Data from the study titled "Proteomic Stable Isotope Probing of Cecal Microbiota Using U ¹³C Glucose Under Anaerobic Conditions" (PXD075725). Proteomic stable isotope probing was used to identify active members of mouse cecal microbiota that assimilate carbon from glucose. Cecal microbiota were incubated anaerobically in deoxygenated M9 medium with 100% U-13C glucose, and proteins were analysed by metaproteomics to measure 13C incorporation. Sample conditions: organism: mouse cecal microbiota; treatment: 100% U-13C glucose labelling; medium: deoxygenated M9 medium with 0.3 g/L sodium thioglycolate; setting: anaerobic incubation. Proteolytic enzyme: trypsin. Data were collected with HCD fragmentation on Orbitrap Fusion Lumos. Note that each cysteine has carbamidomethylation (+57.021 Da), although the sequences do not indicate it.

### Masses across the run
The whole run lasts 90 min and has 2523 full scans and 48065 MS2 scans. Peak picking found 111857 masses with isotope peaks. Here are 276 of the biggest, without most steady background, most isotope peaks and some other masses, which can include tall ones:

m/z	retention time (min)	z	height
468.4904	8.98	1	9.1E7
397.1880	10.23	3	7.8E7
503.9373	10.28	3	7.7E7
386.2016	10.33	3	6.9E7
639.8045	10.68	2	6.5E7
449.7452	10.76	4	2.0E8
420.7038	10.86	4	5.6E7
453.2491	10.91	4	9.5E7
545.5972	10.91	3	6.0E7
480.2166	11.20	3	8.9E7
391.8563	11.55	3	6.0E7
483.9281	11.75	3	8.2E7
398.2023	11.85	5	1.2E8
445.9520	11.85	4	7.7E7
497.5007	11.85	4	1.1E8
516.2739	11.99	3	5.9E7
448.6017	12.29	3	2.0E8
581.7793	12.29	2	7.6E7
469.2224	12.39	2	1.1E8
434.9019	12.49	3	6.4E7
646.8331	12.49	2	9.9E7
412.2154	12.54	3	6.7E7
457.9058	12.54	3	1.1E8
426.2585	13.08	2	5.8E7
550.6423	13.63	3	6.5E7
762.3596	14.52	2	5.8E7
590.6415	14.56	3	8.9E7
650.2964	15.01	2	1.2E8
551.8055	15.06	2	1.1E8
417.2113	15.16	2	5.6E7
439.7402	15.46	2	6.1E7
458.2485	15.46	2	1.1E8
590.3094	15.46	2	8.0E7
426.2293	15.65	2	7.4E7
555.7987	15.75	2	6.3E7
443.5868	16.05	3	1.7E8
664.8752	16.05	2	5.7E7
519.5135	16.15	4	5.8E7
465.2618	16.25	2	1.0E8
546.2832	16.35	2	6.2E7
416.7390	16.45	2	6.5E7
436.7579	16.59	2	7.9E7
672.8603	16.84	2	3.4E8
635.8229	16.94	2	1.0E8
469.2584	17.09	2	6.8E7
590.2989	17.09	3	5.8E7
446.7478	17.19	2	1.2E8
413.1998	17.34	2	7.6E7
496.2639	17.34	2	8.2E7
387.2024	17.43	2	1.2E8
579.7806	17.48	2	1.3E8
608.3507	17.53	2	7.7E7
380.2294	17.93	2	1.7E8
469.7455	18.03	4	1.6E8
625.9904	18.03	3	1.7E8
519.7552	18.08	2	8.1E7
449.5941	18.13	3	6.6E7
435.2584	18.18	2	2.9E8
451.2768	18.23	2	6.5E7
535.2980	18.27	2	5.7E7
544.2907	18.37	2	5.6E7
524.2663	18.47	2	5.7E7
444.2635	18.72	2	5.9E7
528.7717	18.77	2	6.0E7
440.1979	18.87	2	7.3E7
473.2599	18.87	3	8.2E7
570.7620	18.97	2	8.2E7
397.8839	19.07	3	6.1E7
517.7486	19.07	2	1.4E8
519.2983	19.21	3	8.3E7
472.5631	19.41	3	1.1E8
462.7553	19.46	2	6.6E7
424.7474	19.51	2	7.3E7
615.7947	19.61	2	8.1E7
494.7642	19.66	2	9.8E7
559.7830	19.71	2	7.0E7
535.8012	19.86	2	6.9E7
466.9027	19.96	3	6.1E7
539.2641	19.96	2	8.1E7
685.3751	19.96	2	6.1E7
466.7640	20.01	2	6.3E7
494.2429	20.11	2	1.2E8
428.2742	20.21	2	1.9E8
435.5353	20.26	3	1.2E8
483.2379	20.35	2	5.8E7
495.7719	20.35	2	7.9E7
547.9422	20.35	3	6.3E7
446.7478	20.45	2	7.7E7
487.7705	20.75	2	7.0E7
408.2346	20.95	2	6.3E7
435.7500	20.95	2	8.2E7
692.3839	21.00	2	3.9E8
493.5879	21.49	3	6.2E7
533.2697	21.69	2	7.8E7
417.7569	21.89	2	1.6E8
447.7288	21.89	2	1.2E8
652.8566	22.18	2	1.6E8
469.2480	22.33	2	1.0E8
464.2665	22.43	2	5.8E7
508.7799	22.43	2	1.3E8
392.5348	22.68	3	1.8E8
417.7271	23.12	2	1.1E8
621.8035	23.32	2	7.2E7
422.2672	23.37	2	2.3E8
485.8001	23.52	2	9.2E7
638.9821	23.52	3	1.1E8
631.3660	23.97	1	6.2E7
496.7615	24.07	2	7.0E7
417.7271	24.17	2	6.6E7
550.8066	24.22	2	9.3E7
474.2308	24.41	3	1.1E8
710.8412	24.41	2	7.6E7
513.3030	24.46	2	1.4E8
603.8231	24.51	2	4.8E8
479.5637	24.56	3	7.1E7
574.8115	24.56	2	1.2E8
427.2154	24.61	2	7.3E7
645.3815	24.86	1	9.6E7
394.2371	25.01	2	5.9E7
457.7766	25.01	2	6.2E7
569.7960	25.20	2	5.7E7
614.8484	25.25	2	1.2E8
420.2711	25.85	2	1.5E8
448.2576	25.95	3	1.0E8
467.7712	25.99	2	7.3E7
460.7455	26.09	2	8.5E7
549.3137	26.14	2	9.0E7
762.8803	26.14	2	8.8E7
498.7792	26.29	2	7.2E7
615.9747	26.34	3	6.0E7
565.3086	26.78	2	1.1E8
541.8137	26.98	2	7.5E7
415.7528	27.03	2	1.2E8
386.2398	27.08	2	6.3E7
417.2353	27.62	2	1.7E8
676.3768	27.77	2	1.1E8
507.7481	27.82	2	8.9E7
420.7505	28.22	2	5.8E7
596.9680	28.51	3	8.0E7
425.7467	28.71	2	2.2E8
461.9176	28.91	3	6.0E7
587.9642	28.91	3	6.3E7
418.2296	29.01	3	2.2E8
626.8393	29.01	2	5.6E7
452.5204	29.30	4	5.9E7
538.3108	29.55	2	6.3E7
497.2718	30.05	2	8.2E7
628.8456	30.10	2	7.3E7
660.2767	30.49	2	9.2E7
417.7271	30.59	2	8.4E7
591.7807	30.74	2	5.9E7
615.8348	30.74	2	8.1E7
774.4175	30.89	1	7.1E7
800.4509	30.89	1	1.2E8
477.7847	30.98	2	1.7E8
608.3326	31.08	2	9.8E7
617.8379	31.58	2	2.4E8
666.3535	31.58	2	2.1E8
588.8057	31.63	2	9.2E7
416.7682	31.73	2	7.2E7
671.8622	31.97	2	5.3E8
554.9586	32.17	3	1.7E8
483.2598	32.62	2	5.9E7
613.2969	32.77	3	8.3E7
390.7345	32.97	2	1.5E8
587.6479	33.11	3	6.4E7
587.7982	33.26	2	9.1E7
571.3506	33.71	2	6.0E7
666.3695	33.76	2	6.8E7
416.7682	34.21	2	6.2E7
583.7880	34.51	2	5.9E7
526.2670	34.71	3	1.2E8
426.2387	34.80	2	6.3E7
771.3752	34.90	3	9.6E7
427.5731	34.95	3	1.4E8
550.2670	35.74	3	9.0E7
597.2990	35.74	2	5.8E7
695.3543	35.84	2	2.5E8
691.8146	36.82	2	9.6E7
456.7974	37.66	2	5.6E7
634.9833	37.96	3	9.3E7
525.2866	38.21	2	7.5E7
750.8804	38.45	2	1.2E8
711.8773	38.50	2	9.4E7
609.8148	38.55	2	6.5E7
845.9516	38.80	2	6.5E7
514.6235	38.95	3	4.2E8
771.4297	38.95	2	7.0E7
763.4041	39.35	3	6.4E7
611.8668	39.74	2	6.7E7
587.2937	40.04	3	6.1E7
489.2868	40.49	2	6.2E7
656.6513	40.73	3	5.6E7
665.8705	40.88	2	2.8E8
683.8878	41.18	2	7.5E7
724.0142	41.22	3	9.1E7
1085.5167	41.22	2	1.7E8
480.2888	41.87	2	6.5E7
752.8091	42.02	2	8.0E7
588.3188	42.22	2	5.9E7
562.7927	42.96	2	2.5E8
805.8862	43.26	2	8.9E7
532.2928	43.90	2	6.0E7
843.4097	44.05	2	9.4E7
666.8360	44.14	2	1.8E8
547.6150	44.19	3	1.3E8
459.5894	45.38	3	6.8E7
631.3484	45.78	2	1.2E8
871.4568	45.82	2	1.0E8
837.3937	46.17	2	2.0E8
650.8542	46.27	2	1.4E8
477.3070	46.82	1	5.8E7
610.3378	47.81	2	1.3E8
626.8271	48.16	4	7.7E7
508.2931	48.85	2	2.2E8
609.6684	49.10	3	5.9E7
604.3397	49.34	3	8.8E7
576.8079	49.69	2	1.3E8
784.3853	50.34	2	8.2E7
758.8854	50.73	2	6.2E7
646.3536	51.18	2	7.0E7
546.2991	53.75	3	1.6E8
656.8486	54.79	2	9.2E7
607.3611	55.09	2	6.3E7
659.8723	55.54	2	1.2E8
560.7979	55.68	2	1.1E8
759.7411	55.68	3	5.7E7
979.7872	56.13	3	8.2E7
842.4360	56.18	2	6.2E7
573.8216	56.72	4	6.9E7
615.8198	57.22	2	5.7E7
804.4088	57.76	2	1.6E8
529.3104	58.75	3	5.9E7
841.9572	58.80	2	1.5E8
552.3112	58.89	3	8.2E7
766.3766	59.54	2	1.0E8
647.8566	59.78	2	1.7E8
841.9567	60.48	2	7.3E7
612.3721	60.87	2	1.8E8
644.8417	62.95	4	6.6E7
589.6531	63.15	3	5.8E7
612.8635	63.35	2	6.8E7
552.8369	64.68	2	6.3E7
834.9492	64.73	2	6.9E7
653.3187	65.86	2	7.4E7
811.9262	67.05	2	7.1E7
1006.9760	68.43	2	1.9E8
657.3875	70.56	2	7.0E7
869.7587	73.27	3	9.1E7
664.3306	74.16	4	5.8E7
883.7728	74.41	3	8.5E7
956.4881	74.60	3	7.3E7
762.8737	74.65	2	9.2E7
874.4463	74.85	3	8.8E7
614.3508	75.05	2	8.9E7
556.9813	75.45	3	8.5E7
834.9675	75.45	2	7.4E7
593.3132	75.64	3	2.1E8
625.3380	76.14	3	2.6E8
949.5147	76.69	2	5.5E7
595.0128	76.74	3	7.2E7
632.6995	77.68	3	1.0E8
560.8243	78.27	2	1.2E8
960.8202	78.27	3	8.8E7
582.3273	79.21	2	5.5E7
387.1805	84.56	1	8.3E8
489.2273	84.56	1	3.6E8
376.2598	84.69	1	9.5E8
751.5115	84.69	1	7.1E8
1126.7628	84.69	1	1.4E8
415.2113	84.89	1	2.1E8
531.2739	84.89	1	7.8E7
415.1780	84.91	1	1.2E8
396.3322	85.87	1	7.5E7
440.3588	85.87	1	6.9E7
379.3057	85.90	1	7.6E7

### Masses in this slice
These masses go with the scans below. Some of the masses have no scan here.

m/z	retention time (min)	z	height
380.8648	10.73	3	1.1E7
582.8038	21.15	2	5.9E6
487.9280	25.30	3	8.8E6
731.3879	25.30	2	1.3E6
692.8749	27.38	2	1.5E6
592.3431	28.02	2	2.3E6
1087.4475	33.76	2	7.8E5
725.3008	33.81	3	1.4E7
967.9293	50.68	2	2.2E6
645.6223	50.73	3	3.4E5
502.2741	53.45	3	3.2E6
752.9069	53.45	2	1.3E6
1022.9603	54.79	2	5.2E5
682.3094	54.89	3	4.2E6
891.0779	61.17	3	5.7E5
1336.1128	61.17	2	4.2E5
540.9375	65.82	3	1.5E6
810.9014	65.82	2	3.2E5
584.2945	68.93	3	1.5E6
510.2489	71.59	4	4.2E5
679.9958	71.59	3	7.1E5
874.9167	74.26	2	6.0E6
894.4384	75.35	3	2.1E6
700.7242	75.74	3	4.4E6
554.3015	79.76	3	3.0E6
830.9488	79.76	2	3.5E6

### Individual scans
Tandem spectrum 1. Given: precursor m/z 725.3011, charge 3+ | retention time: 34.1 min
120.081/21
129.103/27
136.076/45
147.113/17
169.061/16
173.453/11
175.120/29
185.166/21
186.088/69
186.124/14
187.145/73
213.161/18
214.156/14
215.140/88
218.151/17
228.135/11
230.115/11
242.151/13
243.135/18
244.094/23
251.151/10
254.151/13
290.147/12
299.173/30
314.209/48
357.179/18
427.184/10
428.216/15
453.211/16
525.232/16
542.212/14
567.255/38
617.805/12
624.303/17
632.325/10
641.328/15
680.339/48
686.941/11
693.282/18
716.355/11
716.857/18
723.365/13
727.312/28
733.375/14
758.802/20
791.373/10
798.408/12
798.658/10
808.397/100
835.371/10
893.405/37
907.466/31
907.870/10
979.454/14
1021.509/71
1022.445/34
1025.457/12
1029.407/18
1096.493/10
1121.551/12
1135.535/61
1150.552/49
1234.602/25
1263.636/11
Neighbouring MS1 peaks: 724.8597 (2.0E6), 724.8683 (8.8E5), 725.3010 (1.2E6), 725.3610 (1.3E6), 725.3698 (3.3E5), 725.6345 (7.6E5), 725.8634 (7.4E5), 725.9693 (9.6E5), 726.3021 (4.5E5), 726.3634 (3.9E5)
Marked peaks: 693.282 = b11++; 758.802 = b12++ +M; 542.212 = b9-H2O++; 120.081 = immonium F; 136.076 = immonium Y
Proposed sequence: CPACSHPYQHFMPAEENV (about even)
Looks chimeric with: ANLENVQLNYDR/2 at m/z 724.86, with 175.120 = y1; 186.088 = b2; 290.147 = y2; 299.173 = b3; 428.216 = b4; 453.211 = y3; 567.255 = y4; 641.328 = b6; 680.339 = y5; 808.397 = y6; 907.466 = y7; 1021.509 = y8; 1150.552 = y9; 1263.636 = y10

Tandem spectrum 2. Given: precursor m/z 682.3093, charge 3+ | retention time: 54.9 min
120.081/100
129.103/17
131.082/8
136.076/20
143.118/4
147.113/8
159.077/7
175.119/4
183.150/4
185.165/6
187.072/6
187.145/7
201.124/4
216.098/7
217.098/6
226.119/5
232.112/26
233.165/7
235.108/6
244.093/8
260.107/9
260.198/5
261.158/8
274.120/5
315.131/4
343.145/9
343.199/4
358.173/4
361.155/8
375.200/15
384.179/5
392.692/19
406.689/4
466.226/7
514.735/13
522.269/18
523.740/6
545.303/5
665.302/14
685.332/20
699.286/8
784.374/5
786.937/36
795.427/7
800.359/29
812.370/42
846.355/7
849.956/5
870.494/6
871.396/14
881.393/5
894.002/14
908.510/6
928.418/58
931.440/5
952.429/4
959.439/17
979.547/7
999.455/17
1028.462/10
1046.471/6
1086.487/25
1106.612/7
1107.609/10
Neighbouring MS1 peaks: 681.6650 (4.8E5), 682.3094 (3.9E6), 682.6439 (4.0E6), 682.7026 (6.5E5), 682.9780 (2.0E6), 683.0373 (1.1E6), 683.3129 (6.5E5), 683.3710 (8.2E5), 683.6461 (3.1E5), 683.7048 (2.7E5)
Marked peaks: 147.113 = y1 +K; 261.158 = y2 +N; 131.082 = y2++; 375.200 = y3 +N; 522.269 = y4 +F; 685.332 = y5 +Y; 800.359 = y6 +D; 871.396 = y7 +A; 928.418 = y8 +G; 999.455 = y9 +A; 1086.487 = y10 +S; 665.302 = b7; 812.370 = b8 +F; 406.689 = b8++; 959.439 = b9 +F; 1046.471 = b10 +S; 523.740 = b10++; 129.103 = y1-H2O; 358.173 = y3-NH3; 1028.462 = b10-H2O; 514.735 = b10-H2O++; 143.118 = a2; 784.374 = a8; 931.440 = a9; 159.077 = internal SA; 187.072 = internal AD; 216.098 = internal SAG; 217.098 = internal FS-H2O; 235.108 = internal FS; 244.093 = internal GAD; 315.131 = internal AGAD; 120.081 = immonium F; 136.076 = immonium Y
Proposed sequence: IGGHANDFFSAGADYFNNK (almost certain)

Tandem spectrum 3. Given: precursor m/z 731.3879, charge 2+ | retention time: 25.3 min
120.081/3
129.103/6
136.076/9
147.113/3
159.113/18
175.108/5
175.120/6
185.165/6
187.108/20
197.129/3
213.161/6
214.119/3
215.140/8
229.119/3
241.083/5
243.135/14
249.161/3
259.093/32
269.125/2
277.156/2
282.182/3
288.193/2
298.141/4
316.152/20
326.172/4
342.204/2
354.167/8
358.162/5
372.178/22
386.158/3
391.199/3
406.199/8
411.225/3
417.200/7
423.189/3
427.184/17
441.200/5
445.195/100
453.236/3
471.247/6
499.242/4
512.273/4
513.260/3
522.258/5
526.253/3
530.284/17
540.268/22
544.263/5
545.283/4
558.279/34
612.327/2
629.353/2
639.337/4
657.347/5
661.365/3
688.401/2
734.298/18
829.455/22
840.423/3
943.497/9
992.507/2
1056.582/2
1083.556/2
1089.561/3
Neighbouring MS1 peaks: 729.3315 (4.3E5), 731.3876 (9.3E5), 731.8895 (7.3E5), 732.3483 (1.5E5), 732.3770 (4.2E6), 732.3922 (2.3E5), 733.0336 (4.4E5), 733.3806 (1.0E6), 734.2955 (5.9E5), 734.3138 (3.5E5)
Marked peaks: 175.120 = y1 +R; 661.365 = y6; 829.455 = y8 +PA; 943.497 = y9 +N; 1056.582 = y10 +L; 243.135 = b2 +LE; 406.199 = b3 +Y; 840.423 = b8-H2O; 215.140 = a2; 136.076 = immonium Y
Proposed sequence: LEYLNPAGSVKDR (highly likely)

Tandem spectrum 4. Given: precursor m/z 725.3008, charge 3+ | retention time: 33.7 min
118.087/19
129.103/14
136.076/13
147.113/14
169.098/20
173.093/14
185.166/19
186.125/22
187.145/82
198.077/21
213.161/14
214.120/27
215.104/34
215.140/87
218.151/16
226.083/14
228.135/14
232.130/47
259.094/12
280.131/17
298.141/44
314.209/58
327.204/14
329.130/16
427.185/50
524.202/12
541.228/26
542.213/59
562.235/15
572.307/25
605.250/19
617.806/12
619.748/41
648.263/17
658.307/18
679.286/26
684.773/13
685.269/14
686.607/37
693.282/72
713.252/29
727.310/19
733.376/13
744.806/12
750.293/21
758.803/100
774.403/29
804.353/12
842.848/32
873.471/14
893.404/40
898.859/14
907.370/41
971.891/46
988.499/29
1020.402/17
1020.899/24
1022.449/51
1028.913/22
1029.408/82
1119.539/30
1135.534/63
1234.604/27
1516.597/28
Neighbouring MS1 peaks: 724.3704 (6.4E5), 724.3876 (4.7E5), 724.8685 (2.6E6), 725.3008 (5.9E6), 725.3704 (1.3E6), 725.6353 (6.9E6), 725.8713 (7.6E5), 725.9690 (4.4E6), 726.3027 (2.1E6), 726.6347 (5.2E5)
Marked peaks: 118.087 = y1 +V; 232.130 = y2 +N; 658.307 = y6; 329.130 = b3 +CPA; 713.252 = b6 +CSH; 619.748 = b10++; 693.282 = b11++ +F; 1516.597 = b12 +M; 758.803 = b12++; 842.848 = b14++ +PA; 907.370 = b15++ +E; 971.891 = b16++ +E; 1028.913 = b17++ +N; 214.120 = y2-H2O; 215.104 = y2-NH3; 542.213 = b9-H2O++; 684.773 = b11-NH3++; 750.293 = b12-NH3++; 898.859 = b15-NH3++; 1020.402 = b17-NH3++; 280.131 = internal PAE-H2O; 298.141 = internal PAE; 427.185 = internal PAEE; 541.228 = internal PAEEN; 804.353 = internal PYQHFM; 136.076 = immonium Y; 685.269 = b11-NH3++ iso1; 1020.899 = b17-NH3++ iso1
Proposed sequence: CPACSHPYQHFMPAEENV (almost certain)

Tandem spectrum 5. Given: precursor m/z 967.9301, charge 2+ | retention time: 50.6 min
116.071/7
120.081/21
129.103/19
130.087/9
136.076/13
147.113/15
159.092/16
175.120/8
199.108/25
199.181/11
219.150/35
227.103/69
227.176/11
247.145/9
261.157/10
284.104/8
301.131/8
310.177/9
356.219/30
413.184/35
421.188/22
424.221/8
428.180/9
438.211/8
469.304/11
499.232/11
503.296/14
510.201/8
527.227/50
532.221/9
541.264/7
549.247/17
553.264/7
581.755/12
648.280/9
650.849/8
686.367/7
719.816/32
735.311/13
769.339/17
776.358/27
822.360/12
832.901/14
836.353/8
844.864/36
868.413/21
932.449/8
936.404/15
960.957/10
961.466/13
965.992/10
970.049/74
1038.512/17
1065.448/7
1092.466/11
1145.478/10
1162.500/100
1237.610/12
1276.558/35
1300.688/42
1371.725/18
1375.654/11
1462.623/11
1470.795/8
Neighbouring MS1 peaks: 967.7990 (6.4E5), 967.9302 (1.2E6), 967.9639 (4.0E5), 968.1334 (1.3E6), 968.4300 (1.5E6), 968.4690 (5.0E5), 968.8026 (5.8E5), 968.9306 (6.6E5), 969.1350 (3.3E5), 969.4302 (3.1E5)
Marked peaks: 147.113 = y1 +K; 261.157 = y2 +N; 421.188 = y3 +C; 549.247 = y4 +Q; 822.360 = y6 +CI; 936.404 = y7 +N; 1065.448 = y8 +E; 1162.500 = y9 +P; 581.755 = y9++; 1462.623 = y11 +WN; 844.864 = y13++ +PE; 247.145 = b2 +FV; 129.103 = y1-H2O; 130.087 = y1-NH3; 532.221 = y4-NH3; 1145.478 = y9-NH3; 836.353 = y13-NH3++; 219.150 = a2; 413.184 = internal PEW; 527.227 = internal PEWN; 120.081 = immonium F; 159.092 = immonium W
Proposed sequence: FVPEWNPENCIQCNK (almost certain)

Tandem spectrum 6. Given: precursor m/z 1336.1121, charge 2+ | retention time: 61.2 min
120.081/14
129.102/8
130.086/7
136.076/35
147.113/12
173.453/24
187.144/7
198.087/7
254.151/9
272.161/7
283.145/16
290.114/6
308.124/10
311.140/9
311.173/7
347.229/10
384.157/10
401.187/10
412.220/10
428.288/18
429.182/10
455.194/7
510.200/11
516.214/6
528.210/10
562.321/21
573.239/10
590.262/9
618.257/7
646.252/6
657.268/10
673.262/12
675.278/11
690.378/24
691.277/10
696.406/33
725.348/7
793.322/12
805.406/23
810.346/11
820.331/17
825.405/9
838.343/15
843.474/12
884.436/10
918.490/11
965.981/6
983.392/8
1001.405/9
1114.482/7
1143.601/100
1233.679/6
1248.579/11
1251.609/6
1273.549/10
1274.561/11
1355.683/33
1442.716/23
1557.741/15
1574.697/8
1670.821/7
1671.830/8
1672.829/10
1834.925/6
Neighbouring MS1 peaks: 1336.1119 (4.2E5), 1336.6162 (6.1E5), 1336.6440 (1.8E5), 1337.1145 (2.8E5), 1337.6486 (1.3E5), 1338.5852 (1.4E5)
Marked peaks: 147.113 = y1 +K; 347.229 = y3 +TV; 562.321 = y5 +SQ; 690.378 = y6 +Q; 805.406 = y7 +D; 918.490 = y8 +L; 1143.601 = y10 +PQ; 1355.683 = y12 +PD; 1442.716 = y13 +S; 1557.741 = y14 +D; 1670.821 = y15 +L; 311.140 = b2 +FY; 455.194 = b4 +SG; 618.257 = b5 +Y; 675.278 = b6 +G; 838.343 = b7 +Y; 1001.405 = b8 +Y; 1114.482 = b9 +L; 129.102 = y1-H2O; 130.086 = y1-NH3; 657.268 = b6-H2O; 820.331 = b7-H2O; 983.392 = b8-H2O; 283.145 = a2; 590.262 = a5; 810.346 = a7; 290.114 = internal YSG-H2O; 308.124 = internal YSG; 384.157 = internal YGY; 120.081 = immonium F; 136.076 = immonium Y; 1671.830 = y15 iso1; 1672.829 = y15 iso2
Proposed sequence: FYSGYGYYLDSPDPQLDQSQTVK (almost certain)

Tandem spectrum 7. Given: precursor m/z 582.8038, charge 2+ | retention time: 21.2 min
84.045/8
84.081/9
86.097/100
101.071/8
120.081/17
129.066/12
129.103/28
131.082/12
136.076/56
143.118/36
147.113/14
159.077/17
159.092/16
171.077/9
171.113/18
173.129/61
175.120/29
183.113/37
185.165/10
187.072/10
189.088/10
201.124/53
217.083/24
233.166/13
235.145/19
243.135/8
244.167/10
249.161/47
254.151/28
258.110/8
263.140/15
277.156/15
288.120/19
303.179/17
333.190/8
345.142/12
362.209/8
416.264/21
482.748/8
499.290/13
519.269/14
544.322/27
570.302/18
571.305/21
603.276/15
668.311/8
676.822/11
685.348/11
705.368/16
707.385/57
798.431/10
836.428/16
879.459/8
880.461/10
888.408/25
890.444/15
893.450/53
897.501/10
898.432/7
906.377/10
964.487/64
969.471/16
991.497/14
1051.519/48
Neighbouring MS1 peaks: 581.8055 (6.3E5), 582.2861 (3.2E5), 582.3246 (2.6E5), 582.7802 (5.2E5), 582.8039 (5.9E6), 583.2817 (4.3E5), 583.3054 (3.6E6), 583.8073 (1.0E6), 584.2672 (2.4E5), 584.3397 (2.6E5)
Marked peaks: 175.120 = y1 +R; 303.179 = y2 +Q; 416.264 = y3 +L; 544.322 = y4 +Q; 707.385 = y5 +Y; 836.428 = y6 +E; 893.450 = y7 +G; 964.487 = y8 +A; 482.748 = y8++; 1051.519 = y9 +S; 201.124 = b2 +IS; 183.113 = b2-H2O; 254.151 = b3-H2O; 603.276 = b6-H2O; 173.129 = a2; 244.167 = a3; 129.066 = internal AG; 131.082 = internal SA-CO; 159.077 = internal SA; 187.072 = internal GE; 258.110 = internal AGE; 345.142 = internal SAGE; 84.045 = immonium E-H2O; 86.097 = immonium L/I; 101.071 = immonium Q; 136.076 = immonium Y
Proposed sequence: ISAGEYQLQR (almost certain)

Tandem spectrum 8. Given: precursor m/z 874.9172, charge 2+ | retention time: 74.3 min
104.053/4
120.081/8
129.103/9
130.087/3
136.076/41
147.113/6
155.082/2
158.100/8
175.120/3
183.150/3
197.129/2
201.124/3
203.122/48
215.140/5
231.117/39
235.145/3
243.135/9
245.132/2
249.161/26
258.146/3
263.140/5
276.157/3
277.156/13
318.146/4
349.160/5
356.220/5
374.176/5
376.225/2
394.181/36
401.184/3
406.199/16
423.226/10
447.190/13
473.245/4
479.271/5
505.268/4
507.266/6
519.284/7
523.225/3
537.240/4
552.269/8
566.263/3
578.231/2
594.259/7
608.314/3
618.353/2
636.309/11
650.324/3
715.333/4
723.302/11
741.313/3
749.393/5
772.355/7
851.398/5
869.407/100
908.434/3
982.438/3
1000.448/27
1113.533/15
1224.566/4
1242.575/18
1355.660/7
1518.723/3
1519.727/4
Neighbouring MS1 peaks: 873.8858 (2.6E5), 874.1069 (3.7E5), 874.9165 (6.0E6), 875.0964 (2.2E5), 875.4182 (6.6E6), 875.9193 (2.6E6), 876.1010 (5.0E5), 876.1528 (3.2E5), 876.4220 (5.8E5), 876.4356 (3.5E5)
Marked peaks: 147.113 = y1 +K; 276.157 = y2 +E; 423.226 = y3 +F; 552.269 = y4 +E; 715.333 = y5 +Y; 772.355 = y6 +G; 869.407 = y7 +P; 1000.448 = y8 +M; 1113.533 = y9 +L; 1242.575 = y10 +E; 1355.660 = y11 +I; 1518.723 = y12 +Y; 231.117 = b2 +MV; 394.181 = b3 +Y; 507.266 = b4 +I; 636.309 = b5 +E; 749.393 = b6 +L; 129.103 = y1-H2O; 130.087 = y1-NH3; 258.146 = y2-H2O; 406.199 = y3-NH3; 851.398 = y7-H2O; 982.438 = y8-H2O; 1224.566 = y10-H2O; 203.122 = a2; 479.271 = a4; 608.314 = a5; 155.082 = internal PG; 215.140 = internal IE-CO; 235.145 = internal VY-CO; 243.135 = internal IE; 245.132 = internal LM; 249.161 = internal YI-CO; 263.140 = internal VY; 277.156 = internal YI; 318.146 = internal PGY; 356.220 = internal IEL; 374.176 = internal ELM; 376.225 = internal VYI; 447.190 = internal PGYE; 505.268 = internal VYIE; 519.284 = internal YIEL; 594.259 = internal PGYEF; 723.302 = internal PGYEFE; 104.053 = immonium M; 120.081 = immonium F; 136.076 = immonium Y; 1519.727 = y12 iso1
Proposed sequence: MVYIELMPGYEFEK (almost certain)

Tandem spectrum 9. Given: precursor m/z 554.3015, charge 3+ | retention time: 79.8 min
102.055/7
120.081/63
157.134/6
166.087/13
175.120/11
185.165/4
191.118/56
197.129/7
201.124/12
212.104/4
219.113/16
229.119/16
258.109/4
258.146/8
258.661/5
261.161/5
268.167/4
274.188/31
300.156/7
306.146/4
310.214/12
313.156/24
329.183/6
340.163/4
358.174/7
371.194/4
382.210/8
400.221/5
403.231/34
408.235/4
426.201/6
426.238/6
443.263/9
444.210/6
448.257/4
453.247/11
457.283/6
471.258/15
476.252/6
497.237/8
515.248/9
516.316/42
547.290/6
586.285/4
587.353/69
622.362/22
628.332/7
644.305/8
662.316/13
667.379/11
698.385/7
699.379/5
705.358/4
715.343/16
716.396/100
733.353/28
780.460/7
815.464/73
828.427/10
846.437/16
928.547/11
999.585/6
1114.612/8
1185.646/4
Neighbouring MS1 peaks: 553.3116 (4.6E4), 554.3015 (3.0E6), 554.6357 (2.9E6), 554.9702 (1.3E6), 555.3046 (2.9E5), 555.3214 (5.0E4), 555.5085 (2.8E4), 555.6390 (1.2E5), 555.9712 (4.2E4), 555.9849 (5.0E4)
Marked peaks: 175.120 = y1 +R; 274.188 = y2 +V; 403.231 = y3 +E; 516.316 = y4 +I; 258.661 = y4++; 587.353 = y5 +A; 716.396 = y6 +E; 815.464 = y7 +V; 408.235 = y7++; 928.547 = y8 +I; 999.585 = y9 +A; 1114.612 = y10 +D; 1185.646 = y11 +A; 219.113 = b2 +AF; 306.146 = b3 +S; 476.252 = b5 +GL; 547.290 = b6 +A; 662.316 = b7 +D; 733.353 = b8 +A; 846.437 = b9 +I; 698.385 = y6-H2O; 644.305 = b7-H2O; 715.343 = b8-H2O; 828.427 = b9-H2O; 191.118 = a2; 448.257 = a5; 705.358 = a8; 201.124 = internal VE-CO; 229.119 = internal VE; 258.109 = internal ADA; 258.146 = internal SGL; 300.156 = internal LAD; 329.183 = internal SGLA; 371.194 = internal LADA; 102.055 = immonium E; 120.081 = immonium F
Proposed sequence: AFSGLADAIVEAIEVR (almost certain)

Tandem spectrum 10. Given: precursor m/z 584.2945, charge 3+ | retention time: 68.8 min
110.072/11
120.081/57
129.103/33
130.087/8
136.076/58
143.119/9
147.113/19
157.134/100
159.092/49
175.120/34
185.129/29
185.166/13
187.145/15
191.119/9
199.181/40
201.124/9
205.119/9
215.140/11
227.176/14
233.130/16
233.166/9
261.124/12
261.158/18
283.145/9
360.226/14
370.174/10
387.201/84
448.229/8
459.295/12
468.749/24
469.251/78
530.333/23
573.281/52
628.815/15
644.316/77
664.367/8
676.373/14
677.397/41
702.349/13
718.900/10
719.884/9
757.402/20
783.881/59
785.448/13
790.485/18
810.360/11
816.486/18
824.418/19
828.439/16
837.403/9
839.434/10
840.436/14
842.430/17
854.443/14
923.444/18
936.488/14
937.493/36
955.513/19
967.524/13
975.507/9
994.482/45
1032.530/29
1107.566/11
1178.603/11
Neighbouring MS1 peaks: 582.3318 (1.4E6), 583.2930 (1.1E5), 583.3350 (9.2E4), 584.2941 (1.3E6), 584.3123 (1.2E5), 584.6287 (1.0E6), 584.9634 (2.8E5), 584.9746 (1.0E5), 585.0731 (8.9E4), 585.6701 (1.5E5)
Marked peaks: 175.120 = y1 +R; 387.201 = y3 +PD; 573.281 = y4 +W; 644.316 = y5 +A; 757.402 = y6 +I; 828.439 = y7 +A; 975.507 = y8 +F; 1032.530 = y9 +G; 628.815 = y11++ +SH; 702.349 = y12++ +F; 783.881 = y13++ +Y; 185.129 = b2 +AL; 923.444 = b8; 994.482 = b9 +A; 1107.566 = b10 +I; 1178.603 = b11 +A; 370.174 = y3-NH3; 157.134 = a2; 110.072 = immonium H; 120.081 = immonium F; 136.076 = immonium Y; 159.092 = immonium W
Proposed sequence: ALYFSHGFAIAWPDR (almost certain)

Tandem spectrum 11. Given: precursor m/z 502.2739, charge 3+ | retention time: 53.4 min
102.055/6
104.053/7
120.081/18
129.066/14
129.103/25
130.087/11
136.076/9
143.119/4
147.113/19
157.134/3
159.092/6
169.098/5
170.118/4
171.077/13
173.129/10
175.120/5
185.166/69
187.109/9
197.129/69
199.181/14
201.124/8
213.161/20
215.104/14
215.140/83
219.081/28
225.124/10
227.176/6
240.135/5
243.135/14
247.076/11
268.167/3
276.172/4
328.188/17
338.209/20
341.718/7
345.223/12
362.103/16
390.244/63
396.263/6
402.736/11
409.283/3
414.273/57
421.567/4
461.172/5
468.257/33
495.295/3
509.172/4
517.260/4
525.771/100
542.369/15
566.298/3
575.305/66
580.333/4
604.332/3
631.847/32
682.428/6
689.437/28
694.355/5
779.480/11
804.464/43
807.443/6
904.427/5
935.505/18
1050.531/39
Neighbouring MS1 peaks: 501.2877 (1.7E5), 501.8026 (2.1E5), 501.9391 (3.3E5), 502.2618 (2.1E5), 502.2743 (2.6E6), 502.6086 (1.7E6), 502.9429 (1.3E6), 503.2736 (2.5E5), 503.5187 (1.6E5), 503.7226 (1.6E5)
Marked peaks: 147.113 = y1 +K; 414.273 = y4 +PGI; 542.369 = y5 +K; 689.437 = y6 +F; 345.223 = y6++; 804.464 = y7 +D; 402.736 = y7++; 935.505 = y8 +M; 468.257 = y8++; 1050.531 = y9 +D; 525.771 = y9++; 575.305 = y10++ +V; 631.847 = y11++ +L; 421.567 = y11+++; 243.135 = b2 +EI; 129.103 = y1-H2O; 130.087 = y1-NH3; 396.263 = y4-H2O; 517.260 = y9-NH3++; 566.298 = y10-H2O++; 225.124 = b2-H2O; 338.209 = b3-H2O; 102.055 = a1; 215.140 = a2; 185.166 = internal LV-CO; 187.109 = internal VD-CO; 199.181 = internal IL-CO; 213.161 = internal LV; 215.104 = internal VD; 219.081 = internal DM-CO; 227.176 = internal IL; 247.076 = internal DM; 268.167 = internal PGI; 276.172 = internal FK; 328.188 = internal LVD; 362.103 = internal DMD; 461.172 = internal VDMD; 509.172 = internal DMDF; 104.053 = immonium M; 120.081 = immonium F
Proposed sequence: EILVDMDFKPGIK (almost certain)

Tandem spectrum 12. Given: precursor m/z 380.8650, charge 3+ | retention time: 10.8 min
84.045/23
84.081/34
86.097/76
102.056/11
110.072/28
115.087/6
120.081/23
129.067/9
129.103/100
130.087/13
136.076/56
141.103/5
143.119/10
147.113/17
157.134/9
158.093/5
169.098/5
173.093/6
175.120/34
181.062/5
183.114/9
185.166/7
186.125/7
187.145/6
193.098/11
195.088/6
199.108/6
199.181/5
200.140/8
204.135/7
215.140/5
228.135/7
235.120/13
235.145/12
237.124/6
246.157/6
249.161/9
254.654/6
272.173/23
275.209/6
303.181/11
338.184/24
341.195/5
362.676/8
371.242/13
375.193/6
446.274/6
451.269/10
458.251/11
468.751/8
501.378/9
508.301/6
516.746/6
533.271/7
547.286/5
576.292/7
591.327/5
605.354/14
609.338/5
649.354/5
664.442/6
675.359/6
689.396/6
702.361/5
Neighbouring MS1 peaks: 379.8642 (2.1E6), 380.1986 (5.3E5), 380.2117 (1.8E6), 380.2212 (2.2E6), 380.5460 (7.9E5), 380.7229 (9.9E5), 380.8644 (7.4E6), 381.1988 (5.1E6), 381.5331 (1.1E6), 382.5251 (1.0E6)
Marked peaks: 175.120 = y1 +R; 272.173 = y2 +P; 371.242 = y3 +V; 186.125 = y3++; 508.301 = y4 +H; 254.654 = y4++; 605.354 = y5 +P; 303.181 = y5++; 158.093 = y1-NH3; 102.056 = a1; 375.193 = p-NH3+++; 84.045 = immonium E-H2O; 84.081 = immonium K-NH3; 110.072 = immonium H; 136.076 = immonium Y
Proposed sequence: EDYKPHVPR (almost certain)

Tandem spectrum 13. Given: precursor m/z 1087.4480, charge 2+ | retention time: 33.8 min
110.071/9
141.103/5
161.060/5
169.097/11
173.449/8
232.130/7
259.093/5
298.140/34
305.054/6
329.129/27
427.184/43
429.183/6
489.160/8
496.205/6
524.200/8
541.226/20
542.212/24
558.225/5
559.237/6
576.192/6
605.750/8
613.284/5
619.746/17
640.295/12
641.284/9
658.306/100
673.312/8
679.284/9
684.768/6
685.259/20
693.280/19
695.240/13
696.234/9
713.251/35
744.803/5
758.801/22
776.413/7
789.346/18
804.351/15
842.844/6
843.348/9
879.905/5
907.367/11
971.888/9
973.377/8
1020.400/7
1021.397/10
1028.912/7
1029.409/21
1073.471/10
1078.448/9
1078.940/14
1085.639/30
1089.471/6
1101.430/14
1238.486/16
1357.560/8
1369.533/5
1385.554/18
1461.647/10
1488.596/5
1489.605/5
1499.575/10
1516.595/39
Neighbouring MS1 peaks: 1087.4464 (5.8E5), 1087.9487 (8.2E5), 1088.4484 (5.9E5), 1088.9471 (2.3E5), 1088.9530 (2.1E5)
Same neutral mass as scan 4, at another charge and at about the same time. The peaks in common include that scan's b12, b12++, b14++, b15++, b16++, b17++, y2 and y6.
Marked peaks: 232.130 = y2 +NV; 658.306 = y6; 789.346 = y7 +M; 1073.471 = y9 +HF; 1461.647 = y12 +PYQ; 329.129 = b3 +CPA; 489.160 = b4 +C; 576.192 = b5 +S; 713.251 = b6 +H; 1101.430 = b9 +PYQ; 1238.486 = b10 +H; 619.746 = b10++; 1385.554 = b11 +F; 693.280 = b11++; 1516.595 = b12 +M; 758.801 = b12++; 842.844 = b14++ +PA; 907.367 = b15++ +E; 971.888 = b16++ +E; 1028.912 = b17++ +N; 640.295 = y6-H2O; 641.284 = y6-NH3; 695.240 = b6-H2O; 542.212 = b9-H2O++; 684.768 = b11-NH3++; 1499.575 = b12-NH3; 1020.400 = b17-NH3++; 685.259 = a6; 1357.560 = a11; 1488.596 = a12; 1078.448 = p-H2O++; 1078.940 = p-NH3++; 141.103 = internal PA-CO; 169.097 = internal PA; 259.093 = internal EE; 298.140 = internal PAE; 427.184 = internal PAEE; 429.183 = internal MPAE; 541.226 = internal PAEEN; 673.312 = internal PYQHF; 804.351 = internal PYQHFM; 110.071 = immonium H; 843.348 = b14++ iso1; 1489.605 = a12 iso1
Proposed sequence: CPACSHPYQHFMPAEENV (almost certain)

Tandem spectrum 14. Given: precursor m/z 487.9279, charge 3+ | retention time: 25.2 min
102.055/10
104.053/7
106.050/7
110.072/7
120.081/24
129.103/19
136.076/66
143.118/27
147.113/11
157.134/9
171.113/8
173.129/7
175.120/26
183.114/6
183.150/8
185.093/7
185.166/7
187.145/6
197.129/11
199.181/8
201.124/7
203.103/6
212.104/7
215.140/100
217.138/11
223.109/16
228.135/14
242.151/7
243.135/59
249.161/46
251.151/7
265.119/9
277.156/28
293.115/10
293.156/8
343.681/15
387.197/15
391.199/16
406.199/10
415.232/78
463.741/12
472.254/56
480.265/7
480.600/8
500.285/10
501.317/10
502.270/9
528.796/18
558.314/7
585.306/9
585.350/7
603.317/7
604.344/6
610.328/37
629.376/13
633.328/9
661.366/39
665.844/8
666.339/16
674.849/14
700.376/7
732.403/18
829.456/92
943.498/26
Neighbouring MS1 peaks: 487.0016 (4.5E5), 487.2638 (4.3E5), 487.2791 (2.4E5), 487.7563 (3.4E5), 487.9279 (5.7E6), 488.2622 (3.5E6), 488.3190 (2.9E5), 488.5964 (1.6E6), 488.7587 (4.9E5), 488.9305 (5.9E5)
The same neutral mass as scan 3, at another charge and at about the same time. Recurring here: that scan's b2, b3, y1, y6, y8 and y9.
Marked peaks: 175.120 = y1 +R; 604.344 = y5; 661.366 = y6 +G; 732.403 = y7 +A; 829.456 = y8 +P; 415.232 = y8++; 943.498 = y9 +N; 472.254 = y9++; 528.796 = y10++ +L; 610.328 = y11++ +Y; 674.849 = y12++ +E; 243.135 = b2 +LE; 406.199 = b3 +Y; 633.328 = b5 +LN; 500.285 = y4-NH3; 463.741 = y9-NH3++; 665.844 = y12-H2O++; 666.339 = y12-NH3++; 215.140 = a2; 212.104 = internal NP; 228.135 = internal LN; 249.161 = internal YL-CO; 265.119 = internal EY-CO; 277.156 = internal YL; 293.115 = internal EY; 391.199 = internal YLN; 102.055 = immonium E; 136.076 = immonium Y
Proposed sequence: LEYLNPAGSVKDR (almost certain)

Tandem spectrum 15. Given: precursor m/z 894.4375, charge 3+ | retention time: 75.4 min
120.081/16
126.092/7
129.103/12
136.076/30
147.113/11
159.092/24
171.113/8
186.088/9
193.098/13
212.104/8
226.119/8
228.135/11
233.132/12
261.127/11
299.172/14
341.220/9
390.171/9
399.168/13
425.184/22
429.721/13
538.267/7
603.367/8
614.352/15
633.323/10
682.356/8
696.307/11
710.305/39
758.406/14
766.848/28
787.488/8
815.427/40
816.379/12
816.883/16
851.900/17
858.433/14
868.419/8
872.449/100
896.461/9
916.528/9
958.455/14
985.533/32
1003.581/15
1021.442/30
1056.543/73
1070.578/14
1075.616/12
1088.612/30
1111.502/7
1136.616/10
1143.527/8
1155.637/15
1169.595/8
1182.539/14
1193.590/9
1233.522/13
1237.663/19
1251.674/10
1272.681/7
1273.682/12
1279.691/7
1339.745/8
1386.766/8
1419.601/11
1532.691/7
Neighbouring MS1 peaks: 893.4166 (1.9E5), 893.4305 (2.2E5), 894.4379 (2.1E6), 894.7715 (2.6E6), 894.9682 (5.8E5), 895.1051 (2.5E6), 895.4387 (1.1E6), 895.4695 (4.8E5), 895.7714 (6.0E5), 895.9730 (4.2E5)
Marked peaks: 633.323 = y5; 858.433 = y7 +PQ; 429.721 = y7++; 1056.543 = y9 +PT; 228.135 = b3 +GGL; 341.220 = b4 +I; 1143.527 = b11; 159.092 = immonium W
Proposed sequence: GGLINWAQMGDPNASLPTPQPVMMR (highly likely)

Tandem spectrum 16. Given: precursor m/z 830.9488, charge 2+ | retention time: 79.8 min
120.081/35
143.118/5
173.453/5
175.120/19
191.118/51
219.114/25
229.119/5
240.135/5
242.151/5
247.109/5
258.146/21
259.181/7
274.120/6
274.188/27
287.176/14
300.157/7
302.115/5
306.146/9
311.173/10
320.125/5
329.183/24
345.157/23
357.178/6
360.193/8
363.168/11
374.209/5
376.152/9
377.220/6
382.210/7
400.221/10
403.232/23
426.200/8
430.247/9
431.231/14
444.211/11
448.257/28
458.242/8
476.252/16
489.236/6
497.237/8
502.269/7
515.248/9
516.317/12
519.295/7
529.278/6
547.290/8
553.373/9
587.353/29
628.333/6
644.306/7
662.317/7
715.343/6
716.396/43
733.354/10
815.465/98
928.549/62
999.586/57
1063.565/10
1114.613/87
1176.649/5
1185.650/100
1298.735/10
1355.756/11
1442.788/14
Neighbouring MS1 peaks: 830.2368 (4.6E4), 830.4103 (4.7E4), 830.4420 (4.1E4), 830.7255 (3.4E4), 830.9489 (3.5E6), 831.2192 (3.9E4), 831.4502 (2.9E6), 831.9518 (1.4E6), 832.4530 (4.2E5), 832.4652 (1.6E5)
The same neutral mass as scan 9, at another charge and at about the same time. Recurring here: that scan's y4, y5, y6, y7, y8, y9, y10 and y11.
Marked peaks: 175.120 = y1 +R; 274.188 = y2 +V; 403.232 = y3 +E; 516.317 = y4 +I; 587.353 = y5 +A; 716.396 = y6 +E; 815.465 = y7 +V; 928.549 = y8 +I; 999.586 = y9 +A; 1114.613 = y10 +D; 1185.650 = y11 +A; 1298.735 = y12 +L; 1355.756 = y13 +G; 1442.788 = y14 +S; 219.114 = b2 +AF; 306.146 = b3 +S; 363.168 = b4 +G; 476.252 = b5 +L; 547.290 = b6 +A; 662.317 = b7 +D; 733.354 = b8 +A; 345.157 = b4-H2O; 458.242 = b5-H2O; 529.278 = b6-H2O; 644.306 = b7-H2O; 715.343 = b8-H2O; 191.118 = a2; 448.257 = a5; 519.295 = a6; 229.119 = internal VE; 240.135 = internal SGL-H2O; 242.151 = internal GLA; 258.146 = internal SGL; 300.157 = internal LAD; 329.183 = internal SGLA; 357.178 = internal GLAD; 120.081 = immonium F
Proposed sequence: AFSGLADAIVEAIEVR (almost certain)

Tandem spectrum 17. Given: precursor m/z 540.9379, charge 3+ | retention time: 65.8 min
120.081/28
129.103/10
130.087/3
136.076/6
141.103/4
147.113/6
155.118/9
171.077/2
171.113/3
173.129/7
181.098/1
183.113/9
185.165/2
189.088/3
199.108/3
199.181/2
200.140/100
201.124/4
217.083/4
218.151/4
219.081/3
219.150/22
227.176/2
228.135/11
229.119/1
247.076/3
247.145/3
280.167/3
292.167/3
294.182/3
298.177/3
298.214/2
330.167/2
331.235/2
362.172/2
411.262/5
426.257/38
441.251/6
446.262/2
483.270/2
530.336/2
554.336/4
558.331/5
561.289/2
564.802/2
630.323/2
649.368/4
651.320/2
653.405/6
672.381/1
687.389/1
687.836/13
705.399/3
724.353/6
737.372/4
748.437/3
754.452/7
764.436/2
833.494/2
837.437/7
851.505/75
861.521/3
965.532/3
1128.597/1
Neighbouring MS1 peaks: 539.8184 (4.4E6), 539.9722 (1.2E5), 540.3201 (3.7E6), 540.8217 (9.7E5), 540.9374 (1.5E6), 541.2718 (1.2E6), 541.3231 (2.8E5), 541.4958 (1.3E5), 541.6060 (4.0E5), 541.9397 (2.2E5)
Marked peaks: 147.113 = y1 +K; 218.151 = y2 +A; 331.235 = y3 +I; 446.262 = y4 +D; 561.289 = y5 +D; 724.353 = y6 +Y; 837.437 = y7 +I; 965.532 = y8 +K; 483.270 = y8++; 1128.597 = y9 +Y; 564.802 = y9++; 630.323 = y10++ +M; 687.836 = y11++ +D; 737.372 = y12++ +V; 247.145 = b2 +FV; 362.172 = b3 +D; 129.103 = y1-H2O; 130.087 = y1-NH3; 200.140 = y2-H2O; 201.124 = y2-NH3; 219.150 = a2; 120.081 = immonium F; 136.076 = immonium Y
Proposed sequence: FVDMYKIYDDIAK (almost certain)

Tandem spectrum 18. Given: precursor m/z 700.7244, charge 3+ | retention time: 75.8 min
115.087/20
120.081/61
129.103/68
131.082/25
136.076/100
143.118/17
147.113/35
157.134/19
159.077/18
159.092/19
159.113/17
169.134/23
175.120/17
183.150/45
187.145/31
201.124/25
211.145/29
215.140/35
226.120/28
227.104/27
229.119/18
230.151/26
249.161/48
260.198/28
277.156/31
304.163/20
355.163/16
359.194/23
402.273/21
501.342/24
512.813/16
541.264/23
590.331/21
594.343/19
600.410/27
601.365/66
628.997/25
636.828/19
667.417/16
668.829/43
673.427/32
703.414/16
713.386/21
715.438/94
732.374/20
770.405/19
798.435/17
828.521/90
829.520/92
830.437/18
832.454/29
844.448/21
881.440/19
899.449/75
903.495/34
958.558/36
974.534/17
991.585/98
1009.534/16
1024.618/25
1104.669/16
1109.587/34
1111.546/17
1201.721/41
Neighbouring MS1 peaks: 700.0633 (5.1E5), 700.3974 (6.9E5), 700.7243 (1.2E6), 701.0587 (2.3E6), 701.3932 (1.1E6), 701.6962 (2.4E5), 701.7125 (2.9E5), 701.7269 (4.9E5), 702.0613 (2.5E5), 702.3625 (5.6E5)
Marked peaks: 147.113 = y1 +K; 260.198 = y2 +L; 402.273 = y4 +AA; 501.342 = y5 +V; 600.410 = y6 +V; 715.438 = y7 +D; 828.521 = y8 +L; 991.585 = y9 +Y; 1104.669 = y10 +L; 1201.721 = y11 +P; 601.365 = y11++; 230.151 = b2 +TK; 359.194 = b3 +E; 713.386 = b7; 770.405 = b8 +G; 899.449 = b9 +E; 1109.587 = b11 +PL; 636.828 = b12++ +Y; 129.103 = y1-H2O; 881.440 = b9-H2O; 183.150 = internal PL-CO; 201.124 = internal SL; 211.145 = internal PL; 227.104 = internal EP; 229.119 = internal LD; 249.161 = internal LY-CO; 277.156 = internal LY; 541.264 = internal PGSLGE; 136.076 = immonium Y; 829.520 = y8 iso1
Proposed sequence: TKEPGSLGEPLYLDVVAALK (almost certain)

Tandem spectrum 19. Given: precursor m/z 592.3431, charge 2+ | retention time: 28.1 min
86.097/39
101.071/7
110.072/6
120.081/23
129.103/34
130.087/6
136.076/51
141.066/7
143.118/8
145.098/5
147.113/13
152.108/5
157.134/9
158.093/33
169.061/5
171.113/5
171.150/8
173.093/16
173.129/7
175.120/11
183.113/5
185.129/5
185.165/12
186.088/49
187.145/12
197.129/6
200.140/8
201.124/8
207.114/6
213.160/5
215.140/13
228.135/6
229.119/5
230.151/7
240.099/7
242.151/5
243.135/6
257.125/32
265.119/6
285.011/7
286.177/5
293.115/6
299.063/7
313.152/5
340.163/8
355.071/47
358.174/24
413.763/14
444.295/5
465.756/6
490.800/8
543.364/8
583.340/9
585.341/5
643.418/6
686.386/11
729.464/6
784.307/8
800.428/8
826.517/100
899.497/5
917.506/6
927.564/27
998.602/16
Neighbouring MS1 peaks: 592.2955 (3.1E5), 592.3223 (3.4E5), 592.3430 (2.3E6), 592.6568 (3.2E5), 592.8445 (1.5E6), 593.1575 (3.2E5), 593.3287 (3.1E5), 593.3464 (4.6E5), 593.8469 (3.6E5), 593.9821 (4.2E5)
Marked peaks: 175.120 = y1 +R; 927.564 = y8; 998.602 = y9 +A; 186.088 = b2 +AN; 257.125 = b3 +A; 490.800 = y9-H2O++; 169.061 = b2-NH3; 240.099 = b3-NH3; 158.093 = a2; 583.340 = p-H2O++; 86.097 = immonium L/I; 101.071 = immonium Q
Proposed sequence: ANAVQIADILR (less likely)

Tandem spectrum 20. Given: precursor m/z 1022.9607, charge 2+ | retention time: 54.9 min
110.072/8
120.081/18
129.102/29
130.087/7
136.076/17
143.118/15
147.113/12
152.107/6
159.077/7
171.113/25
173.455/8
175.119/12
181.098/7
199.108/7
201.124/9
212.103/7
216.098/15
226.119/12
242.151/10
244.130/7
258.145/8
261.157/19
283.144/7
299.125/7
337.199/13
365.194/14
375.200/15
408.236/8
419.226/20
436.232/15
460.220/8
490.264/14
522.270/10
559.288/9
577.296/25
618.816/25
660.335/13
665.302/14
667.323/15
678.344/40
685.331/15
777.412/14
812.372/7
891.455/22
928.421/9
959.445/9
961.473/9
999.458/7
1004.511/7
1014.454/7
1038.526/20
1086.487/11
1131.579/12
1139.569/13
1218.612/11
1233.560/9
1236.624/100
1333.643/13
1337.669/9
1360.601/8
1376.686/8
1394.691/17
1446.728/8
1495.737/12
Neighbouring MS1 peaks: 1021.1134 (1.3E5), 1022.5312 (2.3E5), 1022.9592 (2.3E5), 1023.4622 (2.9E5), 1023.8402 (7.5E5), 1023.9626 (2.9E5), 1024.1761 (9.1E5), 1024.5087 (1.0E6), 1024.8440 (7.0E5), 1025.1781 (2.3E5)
Same neutral mass as scan 2, at another charge and at about the same time. The peaks in common include that scan's y1, y2, y3, y4, y5, y8, y9 and y10.
Marked peaks: 147.113 = y1 +K; 261.157 = y2 +N; 375.200 = y3 +N; 522.270 = y4 +F; 685.331 = y5 +Y; 928.421 = y8 +GAD; 999.458 = y9 +A; 1086.487 = y10 +S; 1233.560 = y11 +F; 171.113 = b2 +IG; 365.194 = b4 +GH; 436.232 = b5 +A; 665.302 = b7 +ND; 812.372 = b8 +F; 959.445 = b9 +F; 1360.601 = b14; 129.102 = y1-H2O; 130.087 = y1-NH3; 244.130 = y2-NH3; 143.118 = a2; 337.199 = a4; 408.236 = a5; 1014.454 = p-NH3++; 216.098 = internal SAG; 110.072 = immonium H; 120.081 = immonium F; 136.076 = immonium Y
Proposed sequence: IGGHANDFFSAGADYFNNK (almost certain)

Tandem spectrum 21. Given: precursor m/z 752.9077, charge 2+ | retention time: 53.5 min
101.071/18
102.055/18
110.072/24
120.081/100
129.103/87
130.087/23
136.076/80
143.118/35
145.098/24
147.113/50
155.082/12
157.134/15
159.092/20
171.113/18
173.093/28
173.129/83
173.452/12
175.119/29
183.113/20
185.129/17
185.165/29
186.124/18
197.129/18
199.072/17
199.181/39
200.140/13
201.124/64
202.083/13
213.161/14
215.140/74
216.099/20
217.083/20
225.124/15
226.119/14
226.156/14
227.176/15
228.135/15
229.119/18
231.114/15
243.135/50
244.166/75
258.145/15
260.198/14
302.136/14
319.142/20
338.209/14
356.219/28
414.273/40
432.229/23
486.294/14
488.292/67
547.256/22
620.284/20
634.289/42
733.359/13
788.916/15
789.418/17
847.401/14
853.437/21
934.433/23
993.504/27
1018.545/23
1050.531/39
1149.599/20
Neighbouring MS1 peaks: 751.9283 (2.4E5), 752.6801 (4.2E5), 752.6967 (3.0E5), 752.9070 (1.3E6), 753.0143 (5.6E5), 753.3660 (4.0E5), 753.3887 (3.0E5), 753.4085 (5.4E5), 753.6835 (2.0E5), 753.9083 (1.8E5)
Same neutral mass as scan 11, in a different charge state and at about the same time. Recurring here: that scan's b2, y1, y4 and y9.
Marked peaks: 147.113 = y1 +K; 260.198 = y2 +I; 414.273 = y4 +PG; 1050.531 = y9; 1149.599 = y10 +V; 243.135 = b2 +EI; 356.219 = b3 +L; 129.103 = y1-H2O; 130.087 = y1-NH3; 225.124 = b2-H2O; 338.209 = b3-H2O; 102.055 = a1; 215.140 = a2; 120.081 = immonium F
Proposed sequence: EILVDMDFKPGIK (almost certain)

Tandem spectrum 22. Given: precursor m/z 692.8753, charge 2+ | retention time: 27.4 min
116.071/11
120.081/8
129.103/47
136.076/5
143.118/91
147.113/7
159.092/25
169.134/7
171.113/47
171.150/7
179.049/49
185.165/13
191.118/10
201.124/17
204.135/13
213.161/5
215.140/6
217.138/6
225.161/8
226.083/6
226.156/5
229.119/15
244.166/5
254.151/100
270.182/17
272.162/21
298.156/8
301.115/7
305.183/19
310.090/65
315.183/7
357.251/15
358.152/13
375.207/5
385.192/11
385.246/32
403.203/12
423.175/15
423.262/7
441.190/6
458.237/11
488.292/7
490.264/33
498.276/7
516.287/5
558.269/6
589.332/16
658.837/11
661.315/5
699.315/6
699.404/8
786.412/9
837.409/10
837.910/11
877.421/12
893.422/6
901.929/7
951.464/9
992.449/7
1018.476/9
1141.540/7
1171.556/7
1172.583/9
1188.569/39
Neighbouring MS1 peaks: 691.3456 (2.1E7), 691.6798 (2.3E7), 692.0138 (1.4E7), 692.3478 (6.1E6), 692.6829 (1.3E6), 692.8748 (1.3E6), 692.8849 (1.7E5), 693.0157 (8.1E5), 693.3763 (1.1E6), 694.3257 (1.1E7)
Marked peaks: none made
Proposed sequence: unknown
A peptide near this m/z would explain some peaks: AVVENGWKPVDCQVGQTGK/3 at m/z 691.35, with 147.113 = y1; 171.113 = b2; 204.135 = y2; 270.182 = b3; 305.183 = y3; 490.264 = y5; 589.332 = y6; 877.421 = y8; 992.449 = y9; 1188.569 = y11

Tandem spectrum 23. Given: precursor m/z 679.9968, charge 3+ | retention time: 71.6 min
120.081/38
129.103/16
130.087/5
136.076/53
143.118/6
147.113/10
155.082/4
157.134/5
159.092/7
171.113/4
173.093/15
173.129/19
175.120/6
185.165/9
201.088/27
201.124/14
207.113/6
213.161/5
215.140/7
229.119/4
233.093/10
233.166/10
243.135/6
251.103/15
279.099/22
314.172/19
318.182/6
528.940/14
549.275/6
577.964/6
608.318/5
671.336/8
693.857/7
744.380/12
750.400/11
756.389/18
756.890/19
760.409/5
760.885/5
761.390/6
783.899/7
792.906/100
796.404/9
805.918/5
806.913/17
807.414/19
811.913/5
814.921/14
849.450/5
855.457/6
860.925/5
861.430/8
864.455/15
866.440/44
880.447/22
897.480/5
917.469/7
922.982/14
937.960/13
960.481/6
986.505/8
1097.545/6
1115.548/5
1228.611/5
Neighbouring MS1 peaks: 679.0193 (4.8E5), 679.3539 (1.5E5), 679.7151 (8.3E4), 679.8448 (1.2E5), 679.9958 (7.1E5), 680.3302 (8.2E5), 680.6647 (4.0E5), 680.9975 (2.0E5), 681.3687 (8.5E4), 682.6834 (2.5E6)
Marked peaks: 147.113 = y1 +K; 960.481 = y8; 1097.545 = y9 +H; 549.275 = y9++; 671.336 = y11++ +IM; 756.389 = y13++ +GI; 806.913 = y14++ +T; 880.447 = y15++ +F; 937.960 = y16++ +D; 279.099 = b2 +YD; 129.103 = y1-H2O; 130.087 = y1-NH3; 251.103 = a2; 314.172 = internal LEA; 120.081 = immonium F; 136.076 = immonium Y; 756.890 = y13++ iso1; 807.414 = y14++ iso1
Proposed sequence: YDFTGIIMHAEHLEAYK (almost certain)

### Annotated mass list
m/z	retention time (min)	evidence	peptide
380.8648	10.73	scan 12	EDYKPHVPR
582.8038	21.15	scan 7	ISAGEYQLQR
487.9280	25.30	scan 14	LEYLNPAGSVKDR
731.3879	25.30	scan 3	LEYLNPAGSVKDR
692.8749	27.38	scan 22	unlabelled
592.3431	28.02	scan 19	ANAVQIADILR (only a guess)
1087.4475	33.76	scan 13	CPACSHPYQHFMPAEENV
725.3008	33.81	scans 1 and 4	CPACSHPYQHFMPAEENV
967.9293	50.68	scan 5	FVPEWNPENCIQCNK
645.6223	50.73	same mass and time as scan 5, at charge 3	FVPEWNPENCIQCNK
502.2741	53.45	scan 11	EILVDMDFKPGIK
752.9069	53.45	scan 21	EILVDMDFKPGIK
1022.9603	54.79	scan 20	IGGHANDFFSAGADYFNNK
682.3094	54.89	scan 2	IGGHANDFFSAGADYFNNK
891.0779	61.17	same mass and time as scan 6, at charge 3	FYSGYGYYLDSPDPQLDQSQTVK
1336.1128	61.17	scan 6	FYSGYGYYLDSPDPQLDQSQTVK
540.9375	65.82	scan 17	FVDMYKIYDDIAK
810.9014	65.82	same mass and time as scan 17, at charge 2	FVDMYKIYDDIAK
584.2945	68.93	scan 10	ALYFSHGFAIAWPDR
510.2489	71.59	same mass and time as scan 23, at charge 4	YDFTGIIMHAEHLEAYK
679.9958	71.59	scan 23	YDFTGIIMHAEHLEAYK
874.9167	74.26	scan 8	MVYIELMPGYEFEK
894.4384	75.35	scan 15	GGLINWAQMGDPNASLPTPQPVMMR
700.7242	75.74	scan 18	TKEPGSLGEPLYLDVVAALK
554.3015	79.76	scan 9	AFSGLADAIVEAIEVR
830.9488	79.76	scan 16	AFSGLADAIVEAIEVR